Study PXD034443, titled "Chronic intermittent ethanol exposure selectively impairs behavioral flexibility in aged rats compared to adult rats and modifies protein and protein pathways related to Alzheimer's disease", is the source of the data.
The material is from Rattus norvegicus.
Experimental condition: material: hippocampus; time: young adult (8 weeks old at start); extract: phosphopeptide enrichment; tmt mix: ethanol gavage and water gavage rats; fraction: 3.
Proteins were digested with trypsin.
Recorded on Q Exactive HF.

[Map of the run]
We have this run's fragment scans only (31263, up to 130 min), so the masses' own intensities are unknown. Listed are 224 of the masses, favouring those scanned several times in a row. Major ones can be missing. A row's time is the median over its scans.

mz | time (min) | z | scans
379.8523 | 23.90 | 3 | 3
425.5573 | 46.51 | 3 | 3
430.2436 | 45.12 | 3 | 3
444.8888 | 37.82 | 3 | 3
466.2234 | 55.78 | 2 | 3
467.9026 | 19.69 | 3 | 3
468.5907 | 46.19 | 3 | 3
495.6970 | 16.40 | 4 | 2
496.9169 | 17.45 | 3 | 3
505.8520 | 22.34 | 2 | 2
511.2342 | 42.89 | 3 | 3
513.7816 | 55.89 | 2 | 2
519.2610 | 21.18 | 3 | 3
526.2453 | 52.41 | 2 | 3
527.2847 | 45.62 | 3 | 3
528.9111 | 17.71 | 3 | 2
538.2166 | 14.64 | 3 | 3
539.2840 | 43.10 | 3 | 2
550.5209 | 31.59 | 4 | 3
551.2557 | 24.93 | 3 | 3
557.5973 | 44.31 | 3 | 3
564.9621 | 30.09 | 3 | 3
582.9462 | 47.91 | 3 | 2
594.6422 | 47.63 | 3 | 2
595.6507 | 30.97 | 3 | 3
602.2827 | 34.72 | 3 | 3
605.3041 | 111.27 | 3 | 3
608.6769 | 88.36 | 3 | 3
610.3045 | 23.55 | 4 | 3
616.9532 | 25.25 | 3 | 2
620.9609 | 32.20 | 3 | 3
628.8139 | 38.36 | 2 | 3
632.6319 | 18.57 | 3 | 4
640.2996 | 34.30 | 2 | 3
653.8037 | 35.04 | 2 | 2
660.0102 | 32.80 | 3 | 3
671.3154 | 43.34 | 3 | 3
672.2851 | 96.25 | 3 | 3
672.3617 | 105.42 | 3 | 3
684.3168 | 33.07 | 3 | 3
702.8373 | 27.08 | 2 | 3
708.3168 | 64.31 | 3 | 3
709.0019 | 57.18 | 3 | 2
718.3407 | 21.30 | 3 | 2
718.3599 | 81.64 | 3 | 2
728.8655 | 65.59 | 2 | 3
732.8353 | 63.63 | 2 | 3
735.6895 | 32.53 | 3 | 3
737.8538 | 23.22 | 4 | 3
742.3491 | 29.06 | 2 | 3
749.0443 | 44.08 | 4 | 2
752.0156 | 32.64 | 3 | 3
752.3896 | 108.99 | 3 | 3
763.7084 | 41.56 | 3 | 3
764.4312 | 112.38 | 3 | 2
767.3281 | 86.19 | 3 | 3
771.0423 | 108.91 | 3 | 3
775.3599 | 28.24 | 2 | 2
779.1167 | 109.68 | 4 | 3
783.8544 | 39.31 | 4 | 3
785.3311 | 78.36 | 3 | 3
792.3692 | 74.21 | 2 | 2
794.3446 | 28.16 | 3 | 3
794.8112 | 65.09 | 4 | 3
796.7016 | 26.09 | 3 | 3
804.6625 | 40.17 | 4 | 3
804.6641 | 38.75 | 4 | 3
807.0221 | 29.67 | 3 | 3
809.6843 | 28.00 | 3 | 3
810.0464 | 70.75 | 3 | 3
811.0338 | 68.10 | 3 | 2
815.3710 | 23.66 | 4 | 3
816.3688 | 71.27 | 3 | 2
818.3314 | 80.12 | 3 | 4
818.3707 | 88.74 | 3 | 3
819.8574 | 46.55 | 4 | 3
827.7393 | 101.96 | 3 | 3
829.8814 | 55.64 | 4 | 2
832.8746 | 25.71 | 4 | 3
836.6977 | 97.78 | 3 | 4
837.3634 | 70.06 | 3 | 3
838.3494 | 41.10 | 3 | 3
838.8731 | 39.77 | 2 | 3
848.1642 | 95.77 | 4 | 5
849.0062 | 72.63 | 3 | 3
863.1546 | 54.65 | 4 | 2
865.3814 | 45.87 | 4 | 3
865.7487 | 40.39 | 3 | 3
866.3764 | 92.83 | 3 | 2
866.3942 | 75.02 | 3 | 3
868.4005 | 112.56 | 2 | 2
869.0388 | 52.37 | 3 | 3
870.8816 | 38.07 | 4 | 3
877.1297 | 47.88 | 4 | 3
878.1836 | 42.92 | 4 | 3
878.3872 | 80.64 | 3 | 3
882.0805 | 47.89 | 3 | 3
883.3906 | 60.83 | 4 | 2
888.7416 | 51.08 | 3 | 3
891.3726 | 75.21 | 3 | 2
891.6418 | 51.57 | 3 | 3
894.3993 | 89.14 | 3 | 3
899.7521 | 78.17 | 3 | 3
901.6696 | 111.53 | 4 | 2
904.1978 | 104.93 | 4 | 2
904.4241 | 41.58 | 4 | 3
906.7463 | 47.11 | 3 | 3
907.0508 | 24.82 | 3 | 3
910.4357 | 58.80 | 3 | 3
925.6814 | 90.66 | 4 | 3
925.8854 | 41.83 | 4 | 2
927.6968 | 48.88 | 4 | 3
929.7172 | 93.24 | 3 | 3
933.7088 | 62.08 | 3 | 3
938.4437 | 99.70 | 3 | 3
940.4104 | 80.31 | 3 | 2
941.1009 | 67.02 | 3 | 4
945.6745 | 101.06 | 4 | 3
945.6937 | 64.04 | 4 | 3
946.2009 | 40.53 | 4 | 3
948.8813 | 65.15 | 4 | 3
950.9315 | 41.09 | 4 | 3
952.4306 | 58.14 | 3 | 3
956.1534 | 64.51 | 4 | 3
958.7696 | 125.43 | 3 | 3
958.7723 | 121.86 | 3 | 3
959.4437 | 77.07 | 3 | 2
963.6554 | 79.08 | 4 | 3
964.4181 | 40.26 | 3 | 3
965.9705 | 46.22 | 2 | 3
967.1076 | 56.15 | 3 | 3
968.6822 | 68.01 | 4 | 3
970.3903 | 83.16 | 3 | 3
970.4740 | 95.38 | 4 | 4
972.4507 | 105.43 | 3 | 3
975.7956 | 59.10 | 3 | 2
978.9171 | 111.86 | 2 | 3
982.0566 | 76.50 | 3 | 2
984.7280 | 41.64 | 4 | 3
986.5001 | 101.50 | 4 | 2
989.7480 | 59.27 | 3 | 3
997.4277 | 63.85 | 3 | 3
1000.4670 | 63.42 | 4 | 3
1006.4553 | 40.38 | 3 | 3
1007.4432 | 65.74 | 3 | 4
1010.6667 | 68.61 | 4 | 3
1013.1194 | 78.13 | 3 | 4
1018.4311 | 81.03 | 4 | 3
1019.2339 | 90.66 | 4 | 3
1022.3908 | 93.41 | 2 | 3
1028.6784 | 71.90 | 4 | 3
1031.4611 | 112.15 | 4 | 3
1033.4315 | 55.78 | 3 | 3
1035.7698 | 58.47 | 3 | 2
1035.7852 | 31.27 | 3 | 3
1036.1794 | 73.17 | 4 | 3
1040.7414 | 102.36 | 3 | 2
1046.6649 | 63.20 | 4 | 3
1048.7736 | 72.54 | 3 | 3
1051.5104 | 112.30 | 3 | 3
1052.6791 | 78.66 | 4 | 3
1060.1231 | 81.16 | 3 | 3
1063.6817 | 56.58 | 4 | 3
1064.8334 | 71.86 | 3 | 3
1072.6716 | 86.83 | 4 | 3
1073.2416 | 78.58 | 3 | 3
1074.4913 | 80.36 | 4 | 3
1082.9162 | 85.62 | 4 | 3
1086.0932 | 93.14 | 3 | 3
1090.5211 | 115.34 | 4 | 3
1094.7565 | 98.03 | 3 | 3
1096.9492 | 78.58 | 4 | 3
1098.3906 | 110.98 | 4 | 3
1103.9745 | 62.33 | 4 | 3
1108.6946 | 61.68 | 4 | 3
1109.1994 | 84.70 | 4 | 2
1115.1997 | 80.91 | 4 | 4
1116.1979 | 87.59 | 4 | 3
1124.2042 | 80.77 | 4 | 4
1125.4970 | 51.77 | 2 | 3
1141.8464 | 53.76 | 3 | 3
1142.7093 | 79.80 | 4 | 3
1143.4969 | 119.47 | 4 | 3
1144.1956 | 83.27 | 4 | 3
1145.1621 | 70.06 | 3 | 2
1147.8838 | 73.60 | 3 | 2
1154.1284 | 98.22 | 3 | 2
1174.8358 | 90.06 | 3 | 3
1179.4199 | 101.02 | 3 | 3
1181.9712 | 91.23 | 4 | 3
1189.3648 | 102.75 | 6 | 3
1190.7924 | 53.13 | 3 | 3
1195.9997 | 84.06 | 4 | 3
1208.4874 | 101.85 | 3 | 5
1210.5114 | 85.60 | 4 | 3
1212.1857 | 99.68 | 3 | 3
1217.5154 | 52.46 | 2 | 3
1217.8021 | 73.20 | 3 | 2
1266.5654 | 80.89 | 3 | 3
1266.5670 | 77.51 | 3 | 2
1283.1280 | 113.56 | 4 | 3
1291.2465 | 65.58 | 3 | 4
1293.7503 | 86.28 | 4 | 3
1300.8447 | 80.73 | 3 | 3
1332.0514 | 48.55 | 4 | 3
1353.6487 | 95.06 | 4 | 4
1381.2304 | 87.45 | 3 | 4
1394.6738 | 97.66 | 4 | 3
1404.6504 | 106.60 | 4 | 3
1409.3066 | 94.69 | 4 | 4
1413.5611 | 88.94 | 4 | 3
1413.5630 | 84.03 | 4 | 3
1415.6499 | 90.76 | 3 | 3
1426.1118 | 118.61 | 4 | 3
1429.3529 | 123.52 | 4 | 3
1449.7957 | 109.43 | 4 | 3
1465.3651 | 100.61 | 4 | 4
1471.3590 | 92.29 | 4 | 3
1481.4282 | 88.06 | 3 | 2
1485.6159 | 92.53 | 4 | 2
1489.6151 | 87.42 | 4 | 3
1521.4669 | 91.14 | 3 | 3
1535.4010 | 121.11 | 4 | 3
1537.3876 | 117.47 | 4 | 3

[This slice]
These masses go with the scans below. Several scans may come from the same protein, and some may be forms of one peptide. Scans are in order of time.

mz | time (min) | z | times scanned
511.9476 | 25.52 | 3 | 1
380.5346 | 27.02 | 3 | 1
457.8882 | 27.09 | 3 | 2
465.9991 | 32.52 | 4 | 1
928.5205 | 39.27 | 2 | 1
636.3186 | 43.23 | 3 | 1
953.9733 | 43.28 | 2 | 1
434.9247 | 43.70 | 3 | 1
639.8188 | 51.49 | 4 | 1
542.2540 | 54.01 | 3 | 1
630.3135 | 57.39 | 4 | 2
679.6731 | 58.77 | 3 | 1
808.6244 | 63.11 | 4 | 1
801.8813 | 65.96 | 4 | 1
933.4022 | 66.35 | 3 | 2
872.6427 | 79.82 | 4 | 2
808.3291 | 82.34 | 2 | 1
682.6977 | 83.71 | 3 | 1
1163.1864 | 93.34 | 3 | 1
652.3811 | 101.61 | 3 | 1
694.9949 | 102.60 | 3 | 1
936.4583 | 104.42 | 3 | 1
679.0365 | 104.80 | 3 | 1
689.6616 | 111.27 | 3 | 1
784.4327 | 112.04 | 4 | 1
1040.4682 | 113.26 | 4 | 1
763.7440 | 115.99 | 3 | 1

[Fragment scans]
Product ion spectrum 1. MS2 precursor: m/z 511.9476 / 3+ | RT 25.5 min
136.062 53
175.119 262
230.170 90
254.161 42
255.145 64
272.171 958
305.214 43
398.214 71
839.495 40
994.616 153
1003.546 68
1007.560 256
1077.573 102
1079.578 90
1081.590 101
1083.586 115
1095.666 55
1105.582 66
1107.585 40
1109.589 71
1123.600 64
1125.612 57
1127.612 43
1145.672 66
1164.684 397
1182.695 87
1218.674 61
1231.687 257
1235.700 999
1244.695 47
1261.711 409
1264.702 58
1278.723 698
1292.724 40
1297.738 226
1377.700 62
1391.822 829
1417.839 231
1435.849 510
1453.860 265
Proposed peptide: [TMTpro]-QK[TMTpro]ETS[Phospho]PR - very high
Protein: Serine and arginine repetitive matrix 1 (Srrm1, F7FND9)
What each peak is: 175.119 y(1) | 254.161 y(2)-H2O | 255.145 y(2)-NH3 | 272.171 y(2) | 305.214 whole tag | 994.616 b(3) | 1095.666 b(4) | 1164.684 b(5)-H3PO4

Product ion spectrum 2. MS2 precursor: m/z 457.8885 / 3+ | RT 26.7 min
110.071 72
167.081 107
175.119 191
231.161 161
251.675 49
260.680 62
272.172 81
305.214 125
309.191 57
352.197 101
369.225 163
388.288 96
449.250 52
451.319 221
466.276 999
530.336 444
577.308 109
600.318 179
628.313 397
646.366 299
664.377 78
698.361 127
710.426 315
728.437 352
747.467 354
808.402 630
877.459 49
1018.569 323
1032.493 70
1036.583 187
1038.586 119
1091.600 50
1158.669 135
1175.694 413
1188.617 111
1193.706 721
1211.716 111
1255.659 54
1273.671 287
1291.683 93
Proposed peptide: [TMTpro]-RS[Phospho]PT[Phospho]PPPR - very high
Protein: Serine and arginine repetitive matrix 1 (Srrm1, F7FND9)
What each peak is: 175.119 y(1) | 231.161 b(1)(2+) | 272.172 y(2) | 305.214 whole tag | 352.197 y(3)-NH3 | 369.225 y(3) | 449.250 y(4)-NH3 | 466.276 y(4) | 530.336 b(2)-H3PO4 | 600.318 a(2) | 628.313 b(2) | 646.366 y(6)-H3PO4 | 808.402 b(4)-H3PO4

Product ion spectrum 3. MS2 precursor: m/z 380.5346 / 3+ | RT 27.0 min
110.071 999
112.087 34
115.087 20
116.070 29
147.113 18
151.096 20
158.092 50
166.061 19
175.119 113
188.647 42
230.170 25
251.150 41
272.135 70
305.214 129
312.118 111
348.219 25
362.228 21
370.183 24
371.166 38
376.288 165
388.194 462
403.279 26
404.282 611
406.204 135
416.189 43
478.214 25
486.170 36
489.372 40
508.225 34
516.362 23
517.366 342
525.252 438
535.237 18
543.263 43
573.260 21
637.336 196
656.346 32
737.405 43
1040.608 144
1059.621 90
Proposed peptide: [TMTpro]-VLHS[Phospho]GSR - moderate; [TMTpro]-VLHSGS[Phospho]R - very low
The site of the modification is ambiguous.
Protein: Zinc finger CCCH type containing 13 (Zc3h13, E9PSN4)
What each peak is under the best match: 110.071 immonium H | 112.087 immonium R-NH3 | 158.092 y(1)-NH3 | 175.119 y(1) | 251.150 int(LH) | 305.214 whole tag | 312.118 y(5)(2+) | 362.228 b(4)-H3PO4(2+) | 376.288 a(1) | 388.194 y(4)-H3PO4 | 404.282 b(1) | 486.170 y(4) | 489.372 a(2) | 517.366 b(2) | 525.252 y(5)-H3PO4

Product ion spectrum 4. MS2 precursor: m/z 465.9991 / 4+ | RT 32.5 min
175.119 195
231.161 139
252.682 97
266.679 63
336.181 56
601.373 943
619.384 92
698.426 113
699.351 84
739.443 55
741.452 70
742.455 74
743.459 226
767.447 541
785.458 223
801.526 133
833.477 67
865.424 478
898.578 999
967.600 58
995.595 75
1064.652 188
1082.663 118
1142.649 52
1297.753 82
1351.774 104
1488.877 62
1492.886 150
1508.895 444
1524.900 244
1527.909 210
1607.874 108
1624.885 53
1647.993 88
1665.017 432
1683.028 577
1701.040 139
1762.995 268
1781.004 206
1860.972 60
Proposed peptide: [TMTpro]-RAS[Phospho]PS[Phospho]PPPK[TMTpro]R - very high
Protein: Serine and arginine repetitive matrix 1 (Srrm1, F7FND9)
What each peak is: 175.119 y(1) | 231.161 b(1)(2+) | 266.679 b(2)(2+) | 601.373 b(3)-H3PO4 | 698.426 b(4)-H3PO4 | 699.351 b(3) | 801.526 y(4) | 865.424 b(5)-H3PO4 | 898.578 y(5) | 967.600 y(6)-H3PO4 | 1064.652 y(7)-H3PO4 | 1860.972 parent

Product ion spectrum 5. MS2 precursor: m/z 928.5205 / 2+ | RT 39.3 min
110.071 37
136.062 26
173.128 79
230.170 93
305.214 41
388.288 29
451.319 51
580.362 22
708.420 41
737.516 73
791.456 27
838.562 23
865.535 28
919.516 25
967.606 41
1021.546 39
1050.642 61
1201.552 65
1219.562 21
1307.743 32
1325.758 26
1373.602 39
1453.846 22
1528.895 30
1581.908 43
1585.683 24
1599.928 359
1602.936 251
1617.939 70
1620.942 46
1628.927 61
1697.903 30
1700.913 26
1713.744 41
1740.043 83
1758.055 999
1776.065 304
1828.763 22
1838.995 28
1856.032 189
Proposed peptide: [TMTpro]-K[TMTpro]TET[Phospho]QEK[TMTpro] - high
Protein: Thymosin beta-4 (Tmsb4x, P62329) (or a close relative)
What each peak is: 305.214 whole tag | 451.319 y(1) | 580.362 y(2) | 708.420 y(3) | 737.516 b(1) | 791.456 y(4)-H3PO4 | 838.562 b(2) | 919.516 parent-H2O(2+) | 967.606 b(3) | 1021.546 y(6)-H3PO4 | 1050.642 b(4)-H3PO4 | 1307.743 b(6)-H3PO4 | 1856.032 parent

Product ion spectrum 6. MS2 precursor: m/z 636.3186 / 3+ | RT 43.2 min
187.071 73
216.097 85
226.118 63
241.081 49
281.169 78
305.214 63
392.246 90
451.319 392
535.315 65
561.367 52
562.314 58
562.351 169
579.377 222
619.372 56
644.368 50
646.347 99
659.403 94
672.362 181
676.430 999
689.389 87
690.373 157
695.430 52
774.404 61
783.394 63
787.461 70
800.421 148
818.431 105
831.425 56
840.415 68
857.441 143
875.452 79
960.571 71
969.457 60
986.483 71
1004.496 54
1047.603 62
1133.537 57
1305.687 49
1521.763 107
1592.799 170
Proposed peptide: [TMTpro]-STS[Phospho]QQGEEPQK[TMTpro] - moderate; [TMTpro]-ST[Phospho]SQQGEEPQK[TMTpro] - very low
The site of the modification is ambiguous.
Protein: Synapsin-3 (Syn3, O70441)
What each peak is under the best match: 187.071 int(GE) | 226.118 int(PQ) | 305.214 whole tag | 392.246 b(1) | 451.319 y(1) | 561.367 y(2)-H2O | 562.314 b(3)-H3PO4 | 562.351 y(2)-NH3 | 579.377 y(2) | 659.403 y(3)-NH3 | 676.430 y(3) | 690.373 b(4)-H3PO4 | 787.461 y(4)-H2O | 818.431 b(5)-H3PO4 | 875.452 b(6)-H3PO4 | 1004.496 b(7)-H3PO4 | 1133.537 b(8)-H3PO4

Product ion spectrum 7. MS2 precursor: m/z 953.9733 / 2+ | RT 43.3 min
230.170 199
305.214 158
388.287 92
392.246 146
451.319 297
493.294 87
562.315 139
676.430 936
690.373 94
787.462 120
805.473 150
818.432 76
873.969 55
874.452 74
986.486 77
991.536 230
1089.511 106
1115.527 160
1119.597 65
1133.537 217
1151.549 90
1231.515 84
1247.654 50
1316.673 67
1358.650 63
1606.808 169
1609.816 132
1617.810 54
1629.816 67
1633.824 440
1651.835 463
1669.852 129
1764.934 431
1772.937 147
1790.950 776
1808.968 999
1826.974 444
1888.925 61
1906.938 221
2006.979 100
Proposed peptide: [TMTpro]-STS[Phospho]QQGEEPQK[TMTpro] - very high
Protein: Synapsin-3 (Syn3, O70441)
What each peak is: 305.214 whole tag | 392.246 b(1) | 451.319 y(1) | 493.294 b(2) | 562.315 b(3)-H3PO4 | 676.430 y(3) | 690.373 b(4)-H3PO4 | 787.462 y(4)-H2O | 805.473 y(4) | 818.432 b(5)-H3PO4 | 991.536 y(6) | 1119.597 y(7) | 1133.537 b(8)-H3PO4 | 1231.515 b(8) | 1247.654 y(8) | 1316.673 y(9)-H3PO4 | 1358.650 b(10)-H3PO4 | 1906.938 parent

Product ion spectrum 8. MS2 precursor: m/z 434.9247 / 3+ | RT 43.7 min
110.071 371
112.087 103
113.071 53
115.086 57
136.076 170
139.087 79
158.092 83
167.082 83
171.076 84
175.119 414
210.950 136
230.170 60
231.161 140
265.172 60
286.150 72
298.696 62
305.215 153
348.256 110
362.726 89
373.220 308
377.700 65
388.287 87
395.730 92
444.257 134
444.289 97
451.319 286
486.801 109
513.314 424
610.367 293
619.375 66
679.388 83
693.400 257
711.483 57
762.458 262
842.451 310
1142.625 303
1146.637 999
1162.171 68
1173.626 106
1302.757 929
Proposed peptide: [TMTpro]-RYS[Dehydrated]PPIQR - high
Protein: Serine and arginine repetitive matrix 1 (Srrm1, F7FND9)
What each peak is: 112.087 immonium R-NH3 | 136.076 immonium Y | 158.092 y(1)-NH3 | 175.119 y(1) | 231.161 b(1)(2+) | 286.150 y(2)-NH3 | 305.215 whole tag | 395.730 b(4)(2+) | 444.257 b(5)(2+) | 513.314 y(4) | 610.367 y(5) | 679.388 y(6) | 693.400 b(3) | 842.451 y(7) | 1302.757 parent

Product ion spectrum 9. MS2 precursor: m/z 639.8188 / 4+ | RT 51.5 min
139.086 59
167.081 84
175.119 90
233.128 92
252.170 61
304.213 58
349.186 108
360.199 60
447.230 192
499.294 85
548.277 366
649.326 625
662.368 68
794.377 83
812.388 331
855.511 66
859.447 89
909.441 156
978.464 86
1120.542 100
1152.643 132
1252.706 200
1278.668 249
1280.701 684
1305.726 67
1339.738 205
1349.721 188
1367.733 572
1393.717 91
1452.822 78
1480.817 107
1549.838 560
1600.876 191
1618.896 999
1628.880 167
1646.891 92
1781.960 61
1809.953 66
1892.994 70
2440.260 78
Proposed peptide: [TMTpro]-GHLSRPEAQSLS[Phospho]PYTTSANR - very high
Protein: Metastasis-associated gene family, member 2 (Mta2, B2GV01)
What each peak is: 175.119 y(1) | 360.199 y(3) | 447.230 y(4) | 499.294 b(2) | 548.277 y(5) | 649.326 y(6) | 794.377 y(7)-H2O | 812.388 y(7) | 855.511 b(5) | 909.441 y(8) | 978.464 y(9)-H3PO4 | 1152.643 b(8) | 1252.706 a(9) | 1280.701 b(9) | 1339.738 a(10) | 1349.721 b(10)-H2O | 1367.733 b(10) | 1452.822 a(11) | 1480.817 b(11) | 1549.838 b(12)-H3PO4 | 1646.891 b(13)-H3PO4 | 1809.953 b(14)-H3PO4

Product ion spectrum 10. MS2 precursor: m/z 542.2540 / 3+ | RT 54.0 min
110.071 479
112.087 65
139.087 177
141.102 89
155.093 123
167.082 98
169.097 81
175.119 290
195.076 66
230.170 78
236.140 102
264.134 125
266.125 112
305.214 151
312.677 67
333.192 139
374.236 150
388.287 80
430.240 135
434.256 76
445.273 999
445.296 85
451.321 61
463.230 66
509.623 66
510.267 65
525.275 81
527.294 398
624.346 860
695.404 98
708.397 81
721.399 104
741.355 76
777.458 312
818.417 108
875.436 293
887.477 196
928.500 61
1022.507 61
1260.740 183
Proposed peptide: [TMTpro]-S[Phospho]APPS[Phospho]PPPPGTR - very high
Protein: G-protein-signaling modulator 3 (Gpsm3, Q6MG88)
What each peak is: 112.087 immonium R-NH3 | 141.102 int(AP-CO) | 169.097 int(AP) | 175.119 y(1) | 305.214 whole tag | 312.677 y(6)(2+) | 333.192 y(3) | 430.240 y(4) | 445.273 b(2)-H3PO4 | 510.267 y(5)-NH3 | 527.294 y(5) | 624.346 y(6) | 721.399 y(7) | 887.477 y(9)-H3PO4

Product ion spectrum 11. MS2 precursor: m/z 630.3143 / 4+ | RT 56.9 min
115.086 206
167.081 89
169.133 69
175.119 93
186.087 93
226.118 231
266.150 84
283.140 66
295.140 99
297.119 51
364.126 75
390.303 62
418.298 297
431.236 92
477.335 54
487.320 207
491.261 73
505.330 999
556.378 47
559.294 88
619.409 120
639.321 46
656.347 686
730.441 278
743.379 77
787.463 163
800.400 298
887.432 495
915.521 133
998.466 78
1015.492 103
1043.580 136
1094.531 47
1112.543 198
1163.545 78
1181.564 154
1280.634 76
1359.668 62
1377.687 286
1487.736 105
Proposed peptide: [TMTpro]-LSPQGQQPVS[Phospho]PQSGSPQQQR - very high
Protein: Synapsin-3 (Syn3, O70441)
What each peak is: 175.119 y(1) | 186.087 int(QG) | 226.118 int(PQ) | 283.140 int(PQG) | 364.126 int(PVS[Phospho]) | 390.303 a(1) | 418.298 b(1) | 431.236 y(3) | 477.335 a(2) | 487.320 b(2)-H2O | 505.330 b(2) | 559.294 y(4) | 639.321 y(5)-NH3 | 656.347 y(5) | 730.441 b(4) | 743.379 y(6) | 787.463 b(5) | 800.400 y(7) | 887.432 y(8) | 915.521 b(6) | 998.466 y(9)-NH3 | 1015.492 y(9) | 1043.580 b(7) | 1094.531 y(10)-H2O | 1112.543 y(10) | 1181.564 y(11)-H3PO4 | 1280.634 y(12)-H3PO4 | 1377.687 y(13)-H3PO4

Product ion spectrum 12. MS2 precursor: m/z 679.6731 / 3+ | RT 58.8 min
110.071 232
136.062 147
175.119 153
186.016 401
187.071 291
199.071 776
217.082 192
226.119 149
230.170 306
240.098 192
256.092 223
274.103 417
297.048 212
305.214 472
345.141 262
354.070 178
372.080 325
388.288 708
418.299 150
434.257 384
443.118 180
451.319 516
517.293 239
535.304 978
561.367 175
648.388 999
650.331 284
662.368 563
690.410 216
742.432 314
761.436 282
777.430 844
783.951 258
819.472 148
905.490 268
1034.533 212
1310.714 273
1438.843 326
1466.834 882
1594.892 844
Proposed peptide: [TMTpro]-ETIEQEK[TMTpro]QAGES[Phospho] - very high
Protein: Thymosin beta-4 (Tmsb4x, P62329)
What each peak is: 186.016 y(1) | 187.071 int(GE) | 217.082 y(2)-H3PO4 | 274.103 y(3)-H3PO4 | 297.048 y(2)-H2O | 305.214 whole tag | 345.141 y(4)-H3PO4 | 354.070 y(3)-H2O | 372.080 y(3) | 434.257 b(1) | 443.118 y(4) | 517.293 b(2)-H2O | 535.304 b(2) | 561.367 int(K[TMTpro]Q) | 648.388 b(3) | 690.410 int(QEK[TMTpro]) | 777.430 b(4) | 905.490 b(5) | 1034.533 b(6) | 1438.843 a(7) | 1466.834 b(7) | 1594.892 b(8)

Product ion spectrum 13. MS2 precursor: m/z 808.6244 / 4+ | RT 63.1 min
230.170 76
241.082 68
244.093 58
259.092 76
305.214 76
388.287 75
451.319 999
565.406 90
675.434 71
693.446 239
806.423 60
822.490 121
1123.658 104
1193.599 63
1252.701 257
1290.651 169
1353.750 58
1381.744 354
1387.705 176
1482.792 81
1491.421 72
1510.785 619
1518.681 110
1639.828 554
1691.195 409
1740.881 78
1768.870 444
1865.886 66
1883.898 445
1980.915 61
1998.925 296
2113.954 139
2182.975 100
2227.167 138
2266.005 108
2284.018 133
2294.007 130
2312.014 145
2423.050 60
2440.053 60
Proposed peptide: [TMTpro]-K[TMTpro]GAEEEEEEEDDDS[Phospho]EEEIK[TMTpro] - very high
Protein: Dematin actin binding protein (Dmtn, A0A8I6AT61)
What each peak is: 241.082 int(EE-H2O) | 259.092 int(EE) | 305.214 whole tag | 451.319 y(1) | 675.434 y(3)-H2O | 693.446 y(3) | 822.490 y(4) | 1123.658 b(5) | 1252.701 b(6) | 1353.750 a(7) | 1381.744 b(7) | 1482.792 a(8) | 1510.785 b(8) | 1639.828 b(9) | 1740.881 a(10) | 1768.870 b(10) | 1865.886 b(11)-H2O | 1883.898 b(11) | 1980.915 b(12)-H2O | 1998.925 b(12) | 2113.954 b(13) | 2182.975 b(14)-H3PO4 | 2312.014 b(15)-H3PO4

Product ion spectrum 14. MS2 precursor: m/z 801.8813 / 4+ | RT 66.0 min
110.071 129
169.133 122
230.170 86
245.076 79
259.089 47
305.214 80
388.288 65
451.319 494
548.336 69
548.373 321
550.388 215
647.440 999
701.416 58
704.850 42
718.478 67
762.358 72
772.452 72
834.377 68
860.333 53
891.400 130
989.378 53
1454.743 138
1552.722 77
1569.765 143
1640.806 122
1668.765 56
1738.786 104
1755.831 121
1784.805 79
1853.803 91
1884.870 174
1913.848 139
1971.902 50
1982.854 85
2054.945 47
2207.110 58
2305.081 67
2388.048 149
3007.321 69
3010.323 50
Proposed peptide: [TMTpro]-SGS[Phospho]EDEMK[TMTpro]DADESTGSGDAPVK[TMTpro] - moderate; [TMTpro]-S[Phospho]GSEDEMK[TMTpro]DADESTGSGDAPVK[TMTpro] - very low
The site of the modification is ambiguous.
Protein: Calmegin (Clgn, D3ZFS2)
What each peak is under the best match: 245.076 int(ED) | 305.214 whole tag | 451.319 y(1) | 548.336 int(K[TMTpro]D) | 550.388 y(2) | 647.440 y(3) | 718.478 y(4) | 762.358 b(5)-H3PO4 | 834.377 b(9)(2+) | 860.333 b(5) | 891.400 b(6)-H3PO4 | 989.378 b(6) | 1454.743 b(8)-H3PO4 | 1552.722 b(8) | 1569.765 b(9)-H3PO4 | 1640.806 b(10)-H3PO4 | 1738.786 b(10) | 1755.831 b(11)-H3PO4 | 1853.803 b(11) | 1884.870 b(12)-H3PO4 | 1971.902 b(13)-H3PO4 | 1982.854 b(12)

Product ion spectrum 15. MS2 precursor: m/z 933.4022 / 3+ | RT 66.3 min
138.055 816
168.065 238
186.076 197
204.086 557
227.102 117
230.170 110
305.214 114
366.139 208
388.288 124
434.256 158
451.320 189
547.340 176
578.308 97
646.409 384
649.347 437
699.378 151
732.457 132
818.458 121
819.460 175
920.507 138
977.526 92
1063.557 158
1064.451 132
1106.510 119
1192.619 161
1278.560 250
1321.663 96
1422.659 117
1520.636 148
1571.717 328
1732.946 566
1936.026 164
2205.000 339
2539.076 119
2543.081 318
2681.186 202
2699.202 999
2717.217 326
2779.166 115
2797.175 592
Proposed peptide: [TMTpro]-GRSSES[Phospho]SC[Carbamidomethyl]GLDGDYEDAELNPR - very low; [TMTpro]-GRSSESS[Phospho]C[Carbamidomethyl]GLDGDYEDAELNPR - very low; [TMTpro]-GRSS[Phospho]ESSC[Carbamidomethyl]GLDGDYEDAELNPR - very low; [TMTpro]-GRS[Phospho]SESSC[Carbamidomethyl]GLDGDYEDAELNPR - very low
The site of the modification is ambiguous.
Protein: Breakpoint cluster region protein (Bcr, F1LXF1), if the peptide is right
What each peak is under the best match: 305.214 whole tag | 699.378 y(6) | 1106.510 y(9) | 1278.560 y(11) | 1422.659 b(11)-H3PO4 | 1520.636 b(11)

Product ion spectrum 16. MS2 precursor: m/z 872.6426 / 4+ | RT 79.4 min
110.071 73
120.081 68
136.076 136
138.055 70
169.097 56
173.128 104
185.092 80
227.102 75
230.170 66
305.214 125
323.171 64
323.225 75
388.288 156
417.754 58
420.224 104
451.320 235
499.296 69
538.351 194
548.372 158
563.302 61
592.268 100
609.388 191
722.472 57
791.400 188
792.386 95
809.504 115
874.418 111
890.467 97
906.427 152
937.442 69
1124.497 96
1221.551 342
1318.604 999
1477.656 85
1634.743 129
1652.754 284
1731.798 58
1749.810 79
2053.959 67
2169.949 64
Proposed peptide: [TMTpro]-SLTEMSSDFGHSS[Phospho]PPPQPPSMNSLSSENR - very low; [TMTpro]-S[Phospho]LTEMSSDFGHSSPPPQPPSMNSLSSENR - very low; [TMTpro]-SLTEMS[Phospho]SDFGHSSPPPQPPSMNSLSSENR - very low; [TMTpro]-SLTEMSSDFGHS[Phospho]SPPPQPPSMNSLSSENR - very low
The site of the modification is ambiguous.
Protein: Ubiquitin carboxyl-terminal hydrolase CYLD (Cyld, Q66H62), if the peptide is right
What each peak is under the best match: 110.071 immonium H | 120.081 immonium F | 185.092 int(PS) | 305.214 whole tag | 323.171 int(PPQ) | 420.224 int(PPPQ) | 592.268 y(5) | 792.386 y(7) | 906.427 y(8) | 1124.497 y(10) | 1221.551 y(11) | 1318.604 y(12) | 1652.754 b(13)-H3PO4 | 1749.810 b(14)-H3PO4 | 2169.949 b(17)

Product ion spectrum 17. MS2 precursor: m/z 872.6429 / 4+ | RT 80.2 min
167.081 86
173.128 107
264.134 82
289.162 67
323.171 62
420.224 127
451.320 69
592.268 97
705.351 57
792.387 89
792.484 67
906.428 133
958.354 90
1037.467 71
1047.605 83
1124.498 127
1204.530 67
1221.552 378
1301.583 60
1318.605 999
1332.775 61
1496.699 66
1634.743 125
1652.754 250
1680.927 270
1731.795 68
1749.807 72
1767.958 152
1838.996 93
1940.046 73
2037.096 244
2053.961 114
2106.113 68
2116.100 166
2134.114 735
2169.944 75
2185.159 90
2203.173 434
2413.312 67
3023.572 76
Proposed peptide: [TMTpro]-SLTEMSSDFGHSS[Phospho]PPPQPPSMNSLSSENR - low; [TMTpro]-SLTEMSSDFGHS[Phospho]SPPPQPPSMNSLSSENR - very low; [TMTpro]-S[Phospho]LTEMSSDFGHSSPPPQPPSMNSLSSENR - very low; [TMTpro]-SLT[Phospho]EMSSDFGHSSPPPQPPSMNSLSSENR - very low
The site of the modification is ambiguous.
Protein: Ubiquitin carboxyl-terminal hydrolase CYLD (Cyld, Q66H62), if the peptide is right
What each peak is under the best match: 289.162 y(2) | 323.171 int(PPQ) | 420.224 int(PPPQ) | 592.268 y(5) | 705.351 y(6) | 792.387 y(7) | 906.428 y(8) | 1037.467 y(9) | 1124.498 y(10) | 1204.530 y(11)-NH3 | 1221.552 y(11) | 1301.583 y(12)-NH3 | 1318.605 y(12) | 1496.699 b(11) | 1652.754 b(13)-H3PO4 | 1749.807 b(14)-H3PO4 | 2169.944 b(17)

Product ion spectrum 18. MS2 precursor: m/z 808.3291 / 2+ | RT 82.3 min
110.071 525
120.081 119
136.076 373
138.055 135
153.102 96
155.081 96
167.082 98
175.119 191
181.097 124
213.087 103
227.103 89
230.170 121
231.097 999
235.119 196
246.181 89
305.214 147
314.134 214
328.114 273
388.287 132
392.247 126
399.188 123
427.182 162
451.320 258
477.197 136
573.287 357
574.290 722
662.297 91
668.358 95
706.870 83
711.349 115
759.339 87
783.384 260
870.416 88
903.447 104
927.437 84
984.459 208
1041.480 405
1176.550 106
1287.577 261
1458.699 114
Proposed peptide: [TMTpro]-SFEDSGGGYT[Phospho]PD - very high
Protein: Breakpoint cluster region protein (Bcr, F1LXF1)
What each peak is: 120.081 immonium F | 136.076 immonium Y | 213.087 y(2)-H2O | 231.097 y(2) | 305.214 whole tag | 314.134 y(3)-H3PO4 | 392.247 b(1) | 477.197 y(4)-H3PO4 | 668.358 b(3) | 759.339 parent-H3PO4(2+) | 783.384 b(4) | 870.416 b(5) | 927.437 b(6) | 984.459 b(7) | 1041.480 b(8) | 1287.577 b(10)-H3PO4

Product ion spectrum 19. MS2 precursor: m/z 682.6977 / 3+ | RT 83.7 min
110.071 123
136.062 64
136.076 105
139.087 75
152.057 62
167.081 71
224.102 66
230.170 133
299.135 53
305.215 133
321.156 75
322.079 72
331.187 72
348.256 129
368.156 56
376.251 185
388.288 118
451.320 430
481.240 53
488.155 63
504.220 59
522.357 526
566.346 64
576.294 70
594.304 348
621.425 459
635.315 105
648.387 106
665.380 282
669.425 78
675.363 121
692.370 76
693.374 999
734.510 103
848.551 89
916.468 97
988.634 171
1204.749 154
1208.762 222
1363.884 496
Proposed peptide: [TMTpro]-DSSVPGS[Phospho]PSNIVAK[TMTpro] - high; [TMTpro]-DSSVPGSPS[Phospho]NIVAK[TMTpro] - very low
The site of the modification is ambiguous.
Protein: Dematin actin binding protein (Dmtn, A0A8I6AT61)
What each peak is under the best match: 299.135 int(PSN) | 305.215 whole tag | 322.079 int(PGS[Phospho]) | 451.320 y(1) | 522.357 y(2) | 576.294 b(3)-H2O | 594.304 b(3) | 621.425 y(3) | 665.380 a(4) | 675.363 b(4)-H2O | 693.374 b(4) | 734.510 y(4) | 848.551 y(5) | 916.468 b(7)-H3PO4

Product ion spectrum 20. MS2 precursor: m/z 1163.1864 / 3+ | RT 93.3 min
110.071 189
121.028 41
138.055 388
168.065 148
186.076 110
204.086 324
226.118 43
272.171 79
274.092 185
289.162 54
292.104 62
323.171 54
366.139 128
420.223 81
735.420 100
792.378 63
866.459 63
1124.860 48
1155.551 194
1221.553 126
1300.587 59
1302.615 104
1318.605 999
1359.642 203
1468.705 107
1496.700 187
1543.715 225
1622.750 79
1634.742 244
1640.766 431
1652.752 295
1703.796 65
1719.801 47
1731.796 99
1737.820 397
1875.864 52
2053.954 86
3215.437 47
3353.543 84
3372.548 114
Proposed peptide: [TMTpro]-SLTEMSSDFGHSS[Phospho]PPPQPPSMNSLSSENR - high
Protein: Ubiquitin carboxyl-terminal hydrolase CYLD (Cyld, Q66H62)
What each peak is: 110.071 immonium H | 226.118 int(PQ) | 289.162 y(2) | 323.171 int(PPQ) | 420.223 int(PPPQ) | 735.420 b(4) | 792.378 y(7) | 866.459 b(5) | 1155.551 b(8) | 1221.553 y(11) | 1300.587 y(12)-H2O | 1302.615 b(9) | 1318.605 y(12) | 1359.642 b(10) | 1468.705 a(11) | 1496.700 b(11) | 1543.715 y(14) | 1622.750 y(15)-H2O | 1640.766 y(15) | 1652.752 b(13)-H3PO4 | 1719.801 y(16)-H2O | 1737.820 y(16) | 3215.437 b(28)-H3PO4

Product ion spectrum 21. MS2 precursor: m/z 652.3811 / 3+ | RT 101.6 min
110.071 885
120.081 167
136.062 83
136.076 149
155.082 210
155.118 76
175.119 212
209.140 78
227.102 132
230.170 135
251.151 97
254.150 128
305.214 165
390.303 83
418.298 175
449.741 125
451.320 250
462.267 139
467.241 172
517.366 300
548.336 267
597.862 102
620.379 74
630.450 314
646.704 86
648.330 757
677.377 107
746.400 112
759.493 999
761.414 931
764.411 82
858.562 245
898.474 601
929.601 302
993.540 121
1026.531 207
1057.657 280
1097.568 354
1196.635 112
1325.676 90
Proposed peptide: [TMTpro]-LVLEVAQHLGESTVR - very high
Protein: ATP synthase F(1) complex catalytic subunit beta, mitochondrial (Atp5f1b, P10719)
What each peak is: 110.071 immonium H | 175.119 y(1) | 251.151 int(HL) | 305.214 whole tag | 390.303 a(1) | 418.298 b(1) | 449.741 y(8)(2+) | 462.267 y(4) | 517.366 b(2) | 597.862 b(8)(2+) | 630.450 b(3) | 646.704 parent-NH3(3+) | 648.330 y(6) | 759.493 b(4) | 761.414 y(7) | 858.562 b(5) | 898.474 y(8) | 929.601 b(6) | 1026.531 y(9) | 1057.657 b(7) | 1097.568 y(10) | 1196.635 y(11) | 1325.676 y(12)

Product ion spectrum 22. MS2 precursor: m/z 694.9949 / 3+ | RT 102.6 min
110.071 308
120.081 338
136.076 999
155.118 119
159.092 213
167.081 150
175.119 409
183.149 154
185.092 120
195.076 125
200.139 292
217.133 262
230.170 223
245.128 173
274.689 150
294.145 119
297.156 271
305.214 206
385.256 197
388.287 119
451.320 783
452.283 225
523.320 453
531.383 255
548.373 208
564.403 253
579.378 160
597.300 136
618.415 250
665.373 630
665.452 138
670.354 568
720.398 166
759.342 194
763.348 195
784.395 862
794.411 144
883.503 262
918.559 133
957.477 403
Proposed peptide: [TMTpro]-FAM[Oxidation]NPFYEPNS[Phospho]PIR - very high
Protein: Trafficking protein particle complex subunit 2B (Trappc2b, D3ZVF4)
What each peak is: 120.081 immonium F | 136.076 immonium Y | 175.119 y(1) | 217.133 int(PF-CO) | 245.128 int(PF) | 305.214 whole tag | 385.256 y(3) | 452.283 b(1) | 523.320 b(2) | 665.373 y(6)-H3PO4 | 670.354 b(3) | 720.398 b(4)-CH4SO | 763.348 y(6) | 784.395 b(4) | 794.411 y(7)-H3PO4 | 957.477 y(8)-H3PO4

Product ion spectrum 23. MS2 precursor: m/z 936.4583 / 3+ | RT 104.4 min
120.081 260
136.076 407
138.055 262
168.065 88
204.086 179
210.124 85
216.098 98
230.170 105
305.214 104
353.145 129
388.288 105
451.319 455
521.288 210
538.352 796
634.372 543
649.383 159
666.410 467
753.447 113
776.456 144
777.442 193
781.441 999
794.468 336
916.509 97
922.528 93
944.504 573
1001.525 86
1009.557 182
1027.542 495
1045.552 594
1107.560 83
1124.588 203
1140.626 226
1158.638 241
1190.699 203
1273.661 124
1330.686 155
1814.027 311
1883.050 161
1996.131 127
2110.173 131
Proposed peptide: [TMTpro]-SELFYTLN[Deamidated]GS[Phospho]SVDSQQQSK[TMTpro] - high
Protein: Ubiquitin carboxyl-terminal hydrolase CYLD (Cyld, Q66H62)
What each peak is: 120.081 immonium F | 136.076 immonium Y | 216.098 int(SQ) | 305.214 whole tag | 451.319 y(1) | 521.288 b(2) | 538.352 y(2) | 634.372 b(3) | 649.383 y(3)-NH3 | 666.410 y(3) | 753.447 a(4) | 776.456 y(4)-H2O | 777.442 y(4)-NH3 | 781.441 b(4) | 794.468 y(4) | 916.509 a(5) | 922.528 y(5) | 944.504 b(5) | 1009.557 y(6) | 1027.542 b(6)-H2O | 1045.552 b(6) | 1107.560 y(7)-NH3 | 1124.588 y(7) | 1140.626 b(7)-H2O | 1158.638 b(7) | 1273.661 b(8) | 1330.686 b(9)

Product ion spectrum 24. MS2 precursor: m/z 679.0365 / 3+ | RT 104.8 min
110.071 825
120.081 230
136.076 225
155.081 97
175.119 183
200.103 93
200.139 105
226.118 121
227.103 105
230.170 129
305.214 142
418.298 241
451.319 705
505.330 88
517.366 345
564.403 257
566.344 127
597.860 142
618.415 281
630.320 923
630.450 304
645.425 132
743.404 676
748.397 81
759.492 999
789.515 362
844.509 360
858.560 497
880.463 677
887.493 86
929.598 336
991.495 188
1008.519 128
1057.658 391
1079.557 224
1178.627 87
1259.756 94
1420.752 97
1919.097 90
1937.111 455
Relative to scan 21, the neutral mass is about 79.97 Da heavier. Shared peaks include scan 21's b(2), b(3), b(4), b(5), b(6), b(7), b(8)(2+) and y(1).
Proposed peptide: [TMTpro]-LVLEVAQHLGES[Phospho]TVR - moderate; [TMTpro]-LVLEVAQHLGEST[Phospho]VR - very low
The site of the modification is ambiguous.
Protein: ATP synthase F(1) complex catalytic subunit beta, mitochondrial (Atp5f1b, P10719)
What each peak is under the best match: 110.071 immonium H | 175.119 y(1) | 200.103 int(AQ) | 305.214 whole tag | 418.298 b(1) | 517.366 b(2) | 597.860 b(8)(2+) | 630.320 y(6)-H3PO4 | 630.450 b(3) | 743.404 y(7)-H3PO4 | 759.492 b(4) | 858.560 b(5) | 880.463 y(8)-H3PO4 | 929.598 b(6) | 1008.519 y(9)-H3PO4 | 1057.658 b(7) | 1079.557 y(10)-H3PO4 | 1178.627 y(11)-H3PO4 | 1420.752 y(13)-H3PO4

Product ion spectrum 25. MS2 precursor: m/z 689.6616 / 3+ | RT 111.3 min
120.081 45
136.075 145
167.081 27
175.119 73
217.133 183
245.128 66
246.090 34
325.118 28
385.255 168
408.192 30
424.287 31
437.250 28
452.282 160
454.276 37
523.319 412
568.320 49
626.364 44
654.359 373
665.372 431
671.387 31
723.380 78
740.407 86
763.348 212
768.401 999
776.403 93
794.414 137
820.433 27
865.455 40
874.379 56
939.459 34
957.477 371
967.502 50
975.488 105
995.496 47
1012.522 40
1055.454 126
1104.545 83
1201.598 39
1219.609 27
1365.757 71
Relative to scan 22, this peptide measures about 16.00 Da lighter. The peaks in common include scan 22's b(1), b(2), y(1), y(3) and y(6). Moved by the same mass: that scan's b(3) to 654.359, b(4) to 768.401.
Proposed peptide: [TMTpro]-FAMNPFYEPNS[Phospho]PIR - very high
Protein: Trafficking protein particle complex subunit 2B (Trappc2b, D3ZVF4)
What each peak is: 120.081 immonium F | 136.075 immonium Y | 175.119 y(1) | 217.133 int(PF-CO) | 245.128 int(PF) | 246.090 int(MN) | 385.255 y(3) | 408.192 int(PFY) | 424.287 a(1) | 452.282 b(1) | 454.276 y(4)-H3PO4 | 523.319 b(2) | 568.320 y(5)-H3PO4 | 626.364 a(3) | 654.359 b(3) | 665.372 y(6)-H3PO4 | 740.407 a(4) | 763.348 y(6) | 768.401 b(4) | 794.414 y(7)-H3PO4 | 865.455 b(5) | 874.379 y(7)-H2O | 957.477 y(8)-H3PO4 | 995.496 b(6)-NH3 | 1012.522 b(6) | 1055.454 y(8) | 1104.545 y(9)-H3PO4 | 1201.598 y(10)-H3PO4

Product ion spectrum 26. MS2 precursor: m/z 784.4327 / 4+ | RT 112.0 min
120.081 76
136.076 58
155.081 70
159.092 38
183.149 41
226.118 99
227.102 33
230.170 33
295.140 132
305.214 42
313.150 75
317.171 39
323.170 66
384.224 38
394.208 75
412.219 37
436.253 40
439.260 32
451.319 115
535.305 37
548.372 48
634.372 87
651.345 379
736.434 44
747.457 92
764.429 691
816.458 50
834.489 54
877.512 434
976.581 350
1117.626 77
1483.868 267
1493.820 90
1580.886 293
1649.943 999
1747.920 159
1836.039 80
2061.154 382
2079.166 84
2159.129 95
Proposed peptide: [TMTpro]-MSQLLVPGASVPS[Phospho]PLRPWGPQTK[TMTpro] - very high
Protein: Synapsin-3 (Syn3, O70441)
What each peak is: 155.081 int(PG) | 159.092 immonium W | 226.118 int(PQ) | 305.214 whole tag | 313.150 int(PGAS) | 412.219 int(PGASV) | 436.253 b(1) | 451.319 y(1) | 651.345 b(3) | 736.434 a(4) | 764.429 b(4) | 877.512 b(5) | 976.581 b(6) | 1117.626 y(7) | 1483.868 y(10) | 1649.943 y(12)-H3PO4 | 1747.920 y(12) | 1836.039 y(14)-H3PO4 | 2061.154 y(17)-H3PO4 | 2159.129 y(17)

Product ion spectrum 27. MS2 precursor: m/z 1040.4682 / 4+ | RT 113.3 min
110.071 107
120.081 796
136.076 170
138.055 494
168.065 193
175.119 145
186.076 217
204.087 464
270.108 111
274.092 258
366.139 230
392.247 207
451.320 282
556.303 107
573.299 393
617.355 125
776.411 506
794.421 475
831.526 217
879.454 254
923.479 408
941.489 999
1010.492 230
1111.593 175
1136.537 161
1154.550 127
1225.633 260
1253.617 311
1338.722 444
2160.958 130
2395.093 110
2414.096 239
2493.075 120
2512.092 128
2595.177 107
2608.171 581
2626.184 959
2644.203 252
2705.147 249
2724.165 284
Proposed peptide: [TMTpro]-LSDSSFVANLPNGYMPDLQRPESSSSS[Phospho]PAS[Phospho]PATER - very low; [TMTpro]-LSDSSFVANLPNGYMPDLQRPESSSS[Phospho]SPAS[Phospho]PATER - very low; [TMTpro]-LSDSSFVANLPNGYMPDLQRPES[Phospho]SSSSPAS[Phospho]PATER - very low; [TMTpro]-LSDSSFVANLPNGYMPDLQRPESSS[Phospho]SSPAS[Phospho]PATER - very low
The site of the modification is ambiguous.
Protein: Synapsin-3 (Syn3, O70441), if the peptide is right
What each peak is under the best match: 120.081 immonium F | 136.076 immonium Y | 175.119 y(1) | 573.299 y(5) | 776.411 b(5)-H2O | 794.421 b(5) | 923.479 b(6)-H2O | 941.489 b(6) | 1111.593 b(8) | 1225.633 b(9) | 1338.722 b(10) | 2160.958 y(20)-H3PO4 | 2512.092 y(23)-H3PO4

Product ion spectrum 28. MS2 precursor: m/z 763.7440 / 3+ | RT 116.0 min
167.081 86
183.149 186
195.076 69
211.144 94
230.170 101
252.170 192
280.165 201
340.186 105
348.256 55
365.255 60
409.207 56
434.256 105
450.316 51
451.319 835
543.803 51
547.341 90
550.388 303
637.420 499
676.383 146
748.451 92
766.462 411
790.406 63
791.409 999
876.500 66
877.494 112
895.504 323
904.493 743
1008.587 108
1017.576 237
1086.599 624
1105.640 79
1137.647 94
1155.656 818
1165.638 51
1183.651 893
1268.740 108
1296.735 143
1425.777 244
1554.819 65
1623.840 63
Proposed peptide: [TMTpro]-ELEDLLS[Phospho]PLEESVK[TMTpro] - very high
Protein: Nuclear pore glycoprotein p62 (Nup62, P17955)
What each peak is: 183.149 int(PL-CO) | 211.144 int(PL) | 340.186 int(PLE) | 434.256 b(1) | 451.319 y(1) | 547.341 b(2) | 550.388 y(2) | 637.420 y(3) | 676.383 b(3) | 748.451 y(4)-H2O | 766.462 y(4) | 791.409 b(4) | 876.500 a(5) | 877.494 y(5)-H2O | 895.504 y(5) | 904.493 b(5) | 1008.587 y(6) | 1017.576 b(6) | 1086.599 b(7)-H3PO4 | 1105.640 y(7) | 1183.651 b(8)-H3PO4 | 1296.735 b(9)-H3PO4 | 1425.777 b(10)-H3PO4 | 1554.819 b(11)-H3PO4

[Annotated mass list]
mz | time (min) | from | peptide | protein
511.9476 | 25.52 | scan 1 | [TMTpro]-QK[TMTpro]ETS[Phospho]PR | Srrm1
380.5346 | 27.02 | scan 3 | [TMTpro]-VLHS[Phospho]GSR (site uncertain) | Zc3h13
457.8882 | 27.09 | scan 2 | [TMTpro]-RS[Phospho]PT[Phospho]PPPR | Srrm1
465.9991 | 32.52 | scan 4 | [TMTpro]-RAS[Phospho]PS[Phospho]PPPK[TMTpro]R | Srrm1
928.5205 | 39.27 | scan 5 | [TMTpro]-K[TMTpro]TET[Phospho]QEK[TMTpro] | Tmsb4x (or a close relative)
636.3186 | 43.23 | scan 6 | [TMTpro]-STS[Phospho]QQGEEPQK[TMTpro] (site uncertain) | Syn3
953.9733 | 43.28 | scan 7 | [TMTpro]-STS[Phospho]QQGEEPQK[TMTpro] | Syn3
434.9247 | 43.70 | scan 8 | [TMTpro]-RYS[Dehydrated]PPIQR | Srrm1
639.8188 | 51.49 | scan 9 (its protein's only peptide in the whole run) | [TMTpro]-GHLSRPEAQSLS[Phospho]PYTTSANR | Mta2 (rests on one peptide)
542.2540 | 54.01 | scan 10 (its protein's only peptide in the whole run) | [TMTpro]-S[Phospho]APPS[Phospho]PPPPGTR | Gpsm3 (rests on one peptide)
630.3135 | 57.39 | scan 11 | [TMTpro]-LSPQGQQPVS[Phospho]PQSGSPQQQR | Syn3
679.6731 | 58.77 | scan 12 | [TMTpro]-ETIEQEK[TMTpro]QAGES[Phospho] | Tmsb4x
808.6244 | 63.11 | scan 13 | [TMTpro]-K[TMTpro]GAEEEEEEEDDDS[Phospho]EEEIK[TMTpro] | Dmtn
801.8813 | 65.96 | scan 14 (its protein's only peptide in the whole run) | [TMTpro]-SGS[Phospho]EDEMK[TMTpro]DADESTGSGDAPVK[TMTpro] (site uncertain) | Clgn (rests on one peptide)
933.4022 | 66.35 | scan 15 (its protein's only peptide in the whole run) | [TMTpro]-GRSSES[Phospho]SC[Carbamidomethyl]GLDGDYEDAELNPR (only a guess) | Bcr, if the peptide is right (rests on one peptide)
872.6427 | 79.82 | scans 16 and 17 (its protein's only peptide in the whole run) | [TMTpro]-SLTEMSSDFGHSS[Phospho]PPPQPPSMNSLSSENR (uncertain) | Cyld, if the peptide is right (rests on one peptide)
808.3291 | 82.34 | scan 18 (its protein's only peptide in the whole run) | [TMTpro]-SFEDSGGGYT[Phospho]PD | Bcr (rests on one peptide)
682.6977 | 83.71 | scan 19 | [TMTpro]-DSSVPGS[Phospho]PSNIVAK[TMTpro] (site uncertain) | Dmtn
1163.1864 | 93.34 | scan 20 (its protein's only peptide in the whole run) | [TMTpro]-SLTEMSSDFGHSS[Phospho]PPPQPPSMNSLSSENR | Cyld (rests on one peptide)
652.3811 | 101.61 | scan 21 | [TMTpro]-LVLEVAQHLGESTVR | Atp5f1b
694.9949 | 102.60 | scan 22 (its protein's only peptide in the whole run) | [TMTpro]-FAM[Oxidation]NPFYEPNS[Phospho]PIR | Trappc2b (rests on one peptide)
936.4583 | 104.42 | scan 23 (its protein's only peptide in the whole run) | [TMTpro]-SELFYTLN[Deamidated]GS[Phospho]SVDSQQQSK[TMTpro] | Cyld (rests on one peptide)
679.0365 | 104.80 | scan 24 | [TMTpro]-LVLEVAQHLGES[Phospho]TVR (site uncertain) | Atp5f1b
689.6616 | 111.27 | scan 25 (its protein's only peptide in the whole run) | [TMTpro]-FAMNPFYEPNS[Phospho]PIR | Trappc2b (rests on one peptide)
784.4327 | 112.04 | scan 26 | [TMTpro]-MSQLLVPGASVPS[Phospho]PLRPWGPQTK[TMTpro] | Syn3
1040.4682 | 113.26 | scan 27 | [TMTpro]-LSDSSFVANLPNGYMPDLQRPESSSSS[Phospho]PAS[Phospho]PATER (only a guess) | Syn3, if the peptide is right
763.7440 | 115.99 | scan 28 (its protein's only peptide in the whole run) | [TMTpro]-ELEDLLS[Phospho]PLEESVK[TMTpro] | Nup62 (rests on one peptide)

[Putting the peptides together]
- Scans 1, 2, 4 and 8: 4 peptides of Serine and arginine repetitive matrix 1 (Srrm1, F7FND9). These scans cover residues 535-541, 589-596, 613-620 and 642-651 of its 922 residues.
- Scans 5 and 12: 2 peptides of Thymosin beta-4 (Tmsb4x, P62329). These scans cover residues 20-26 and 33-44 of its 44 residues. 1 of the peptides could also come from a close relative.
- Scans 6, 7, 11 and 26: 3 peptides of Synapsin-3 (Syn3, O70441). These scans cover residues 392-414, 460-479 and 517-527 of its 579 residues. Scan 27 may belong here too.
- Scans 13 and 19: 2 peptides of Dematin actin binding protein (Dmtn, A0A8I6AT61). These scans cover residues 20-33 and 213-231 of its 405 residues.
- Scans 20 and 23: 2 peptides of Ubiquitin carboxyl-terminal hydrolase CYLD (Cyld, Q66H62). These scans cover residues 349-367 and 384-412 of its 953 residues. Scans 16 and 17 may belong here too.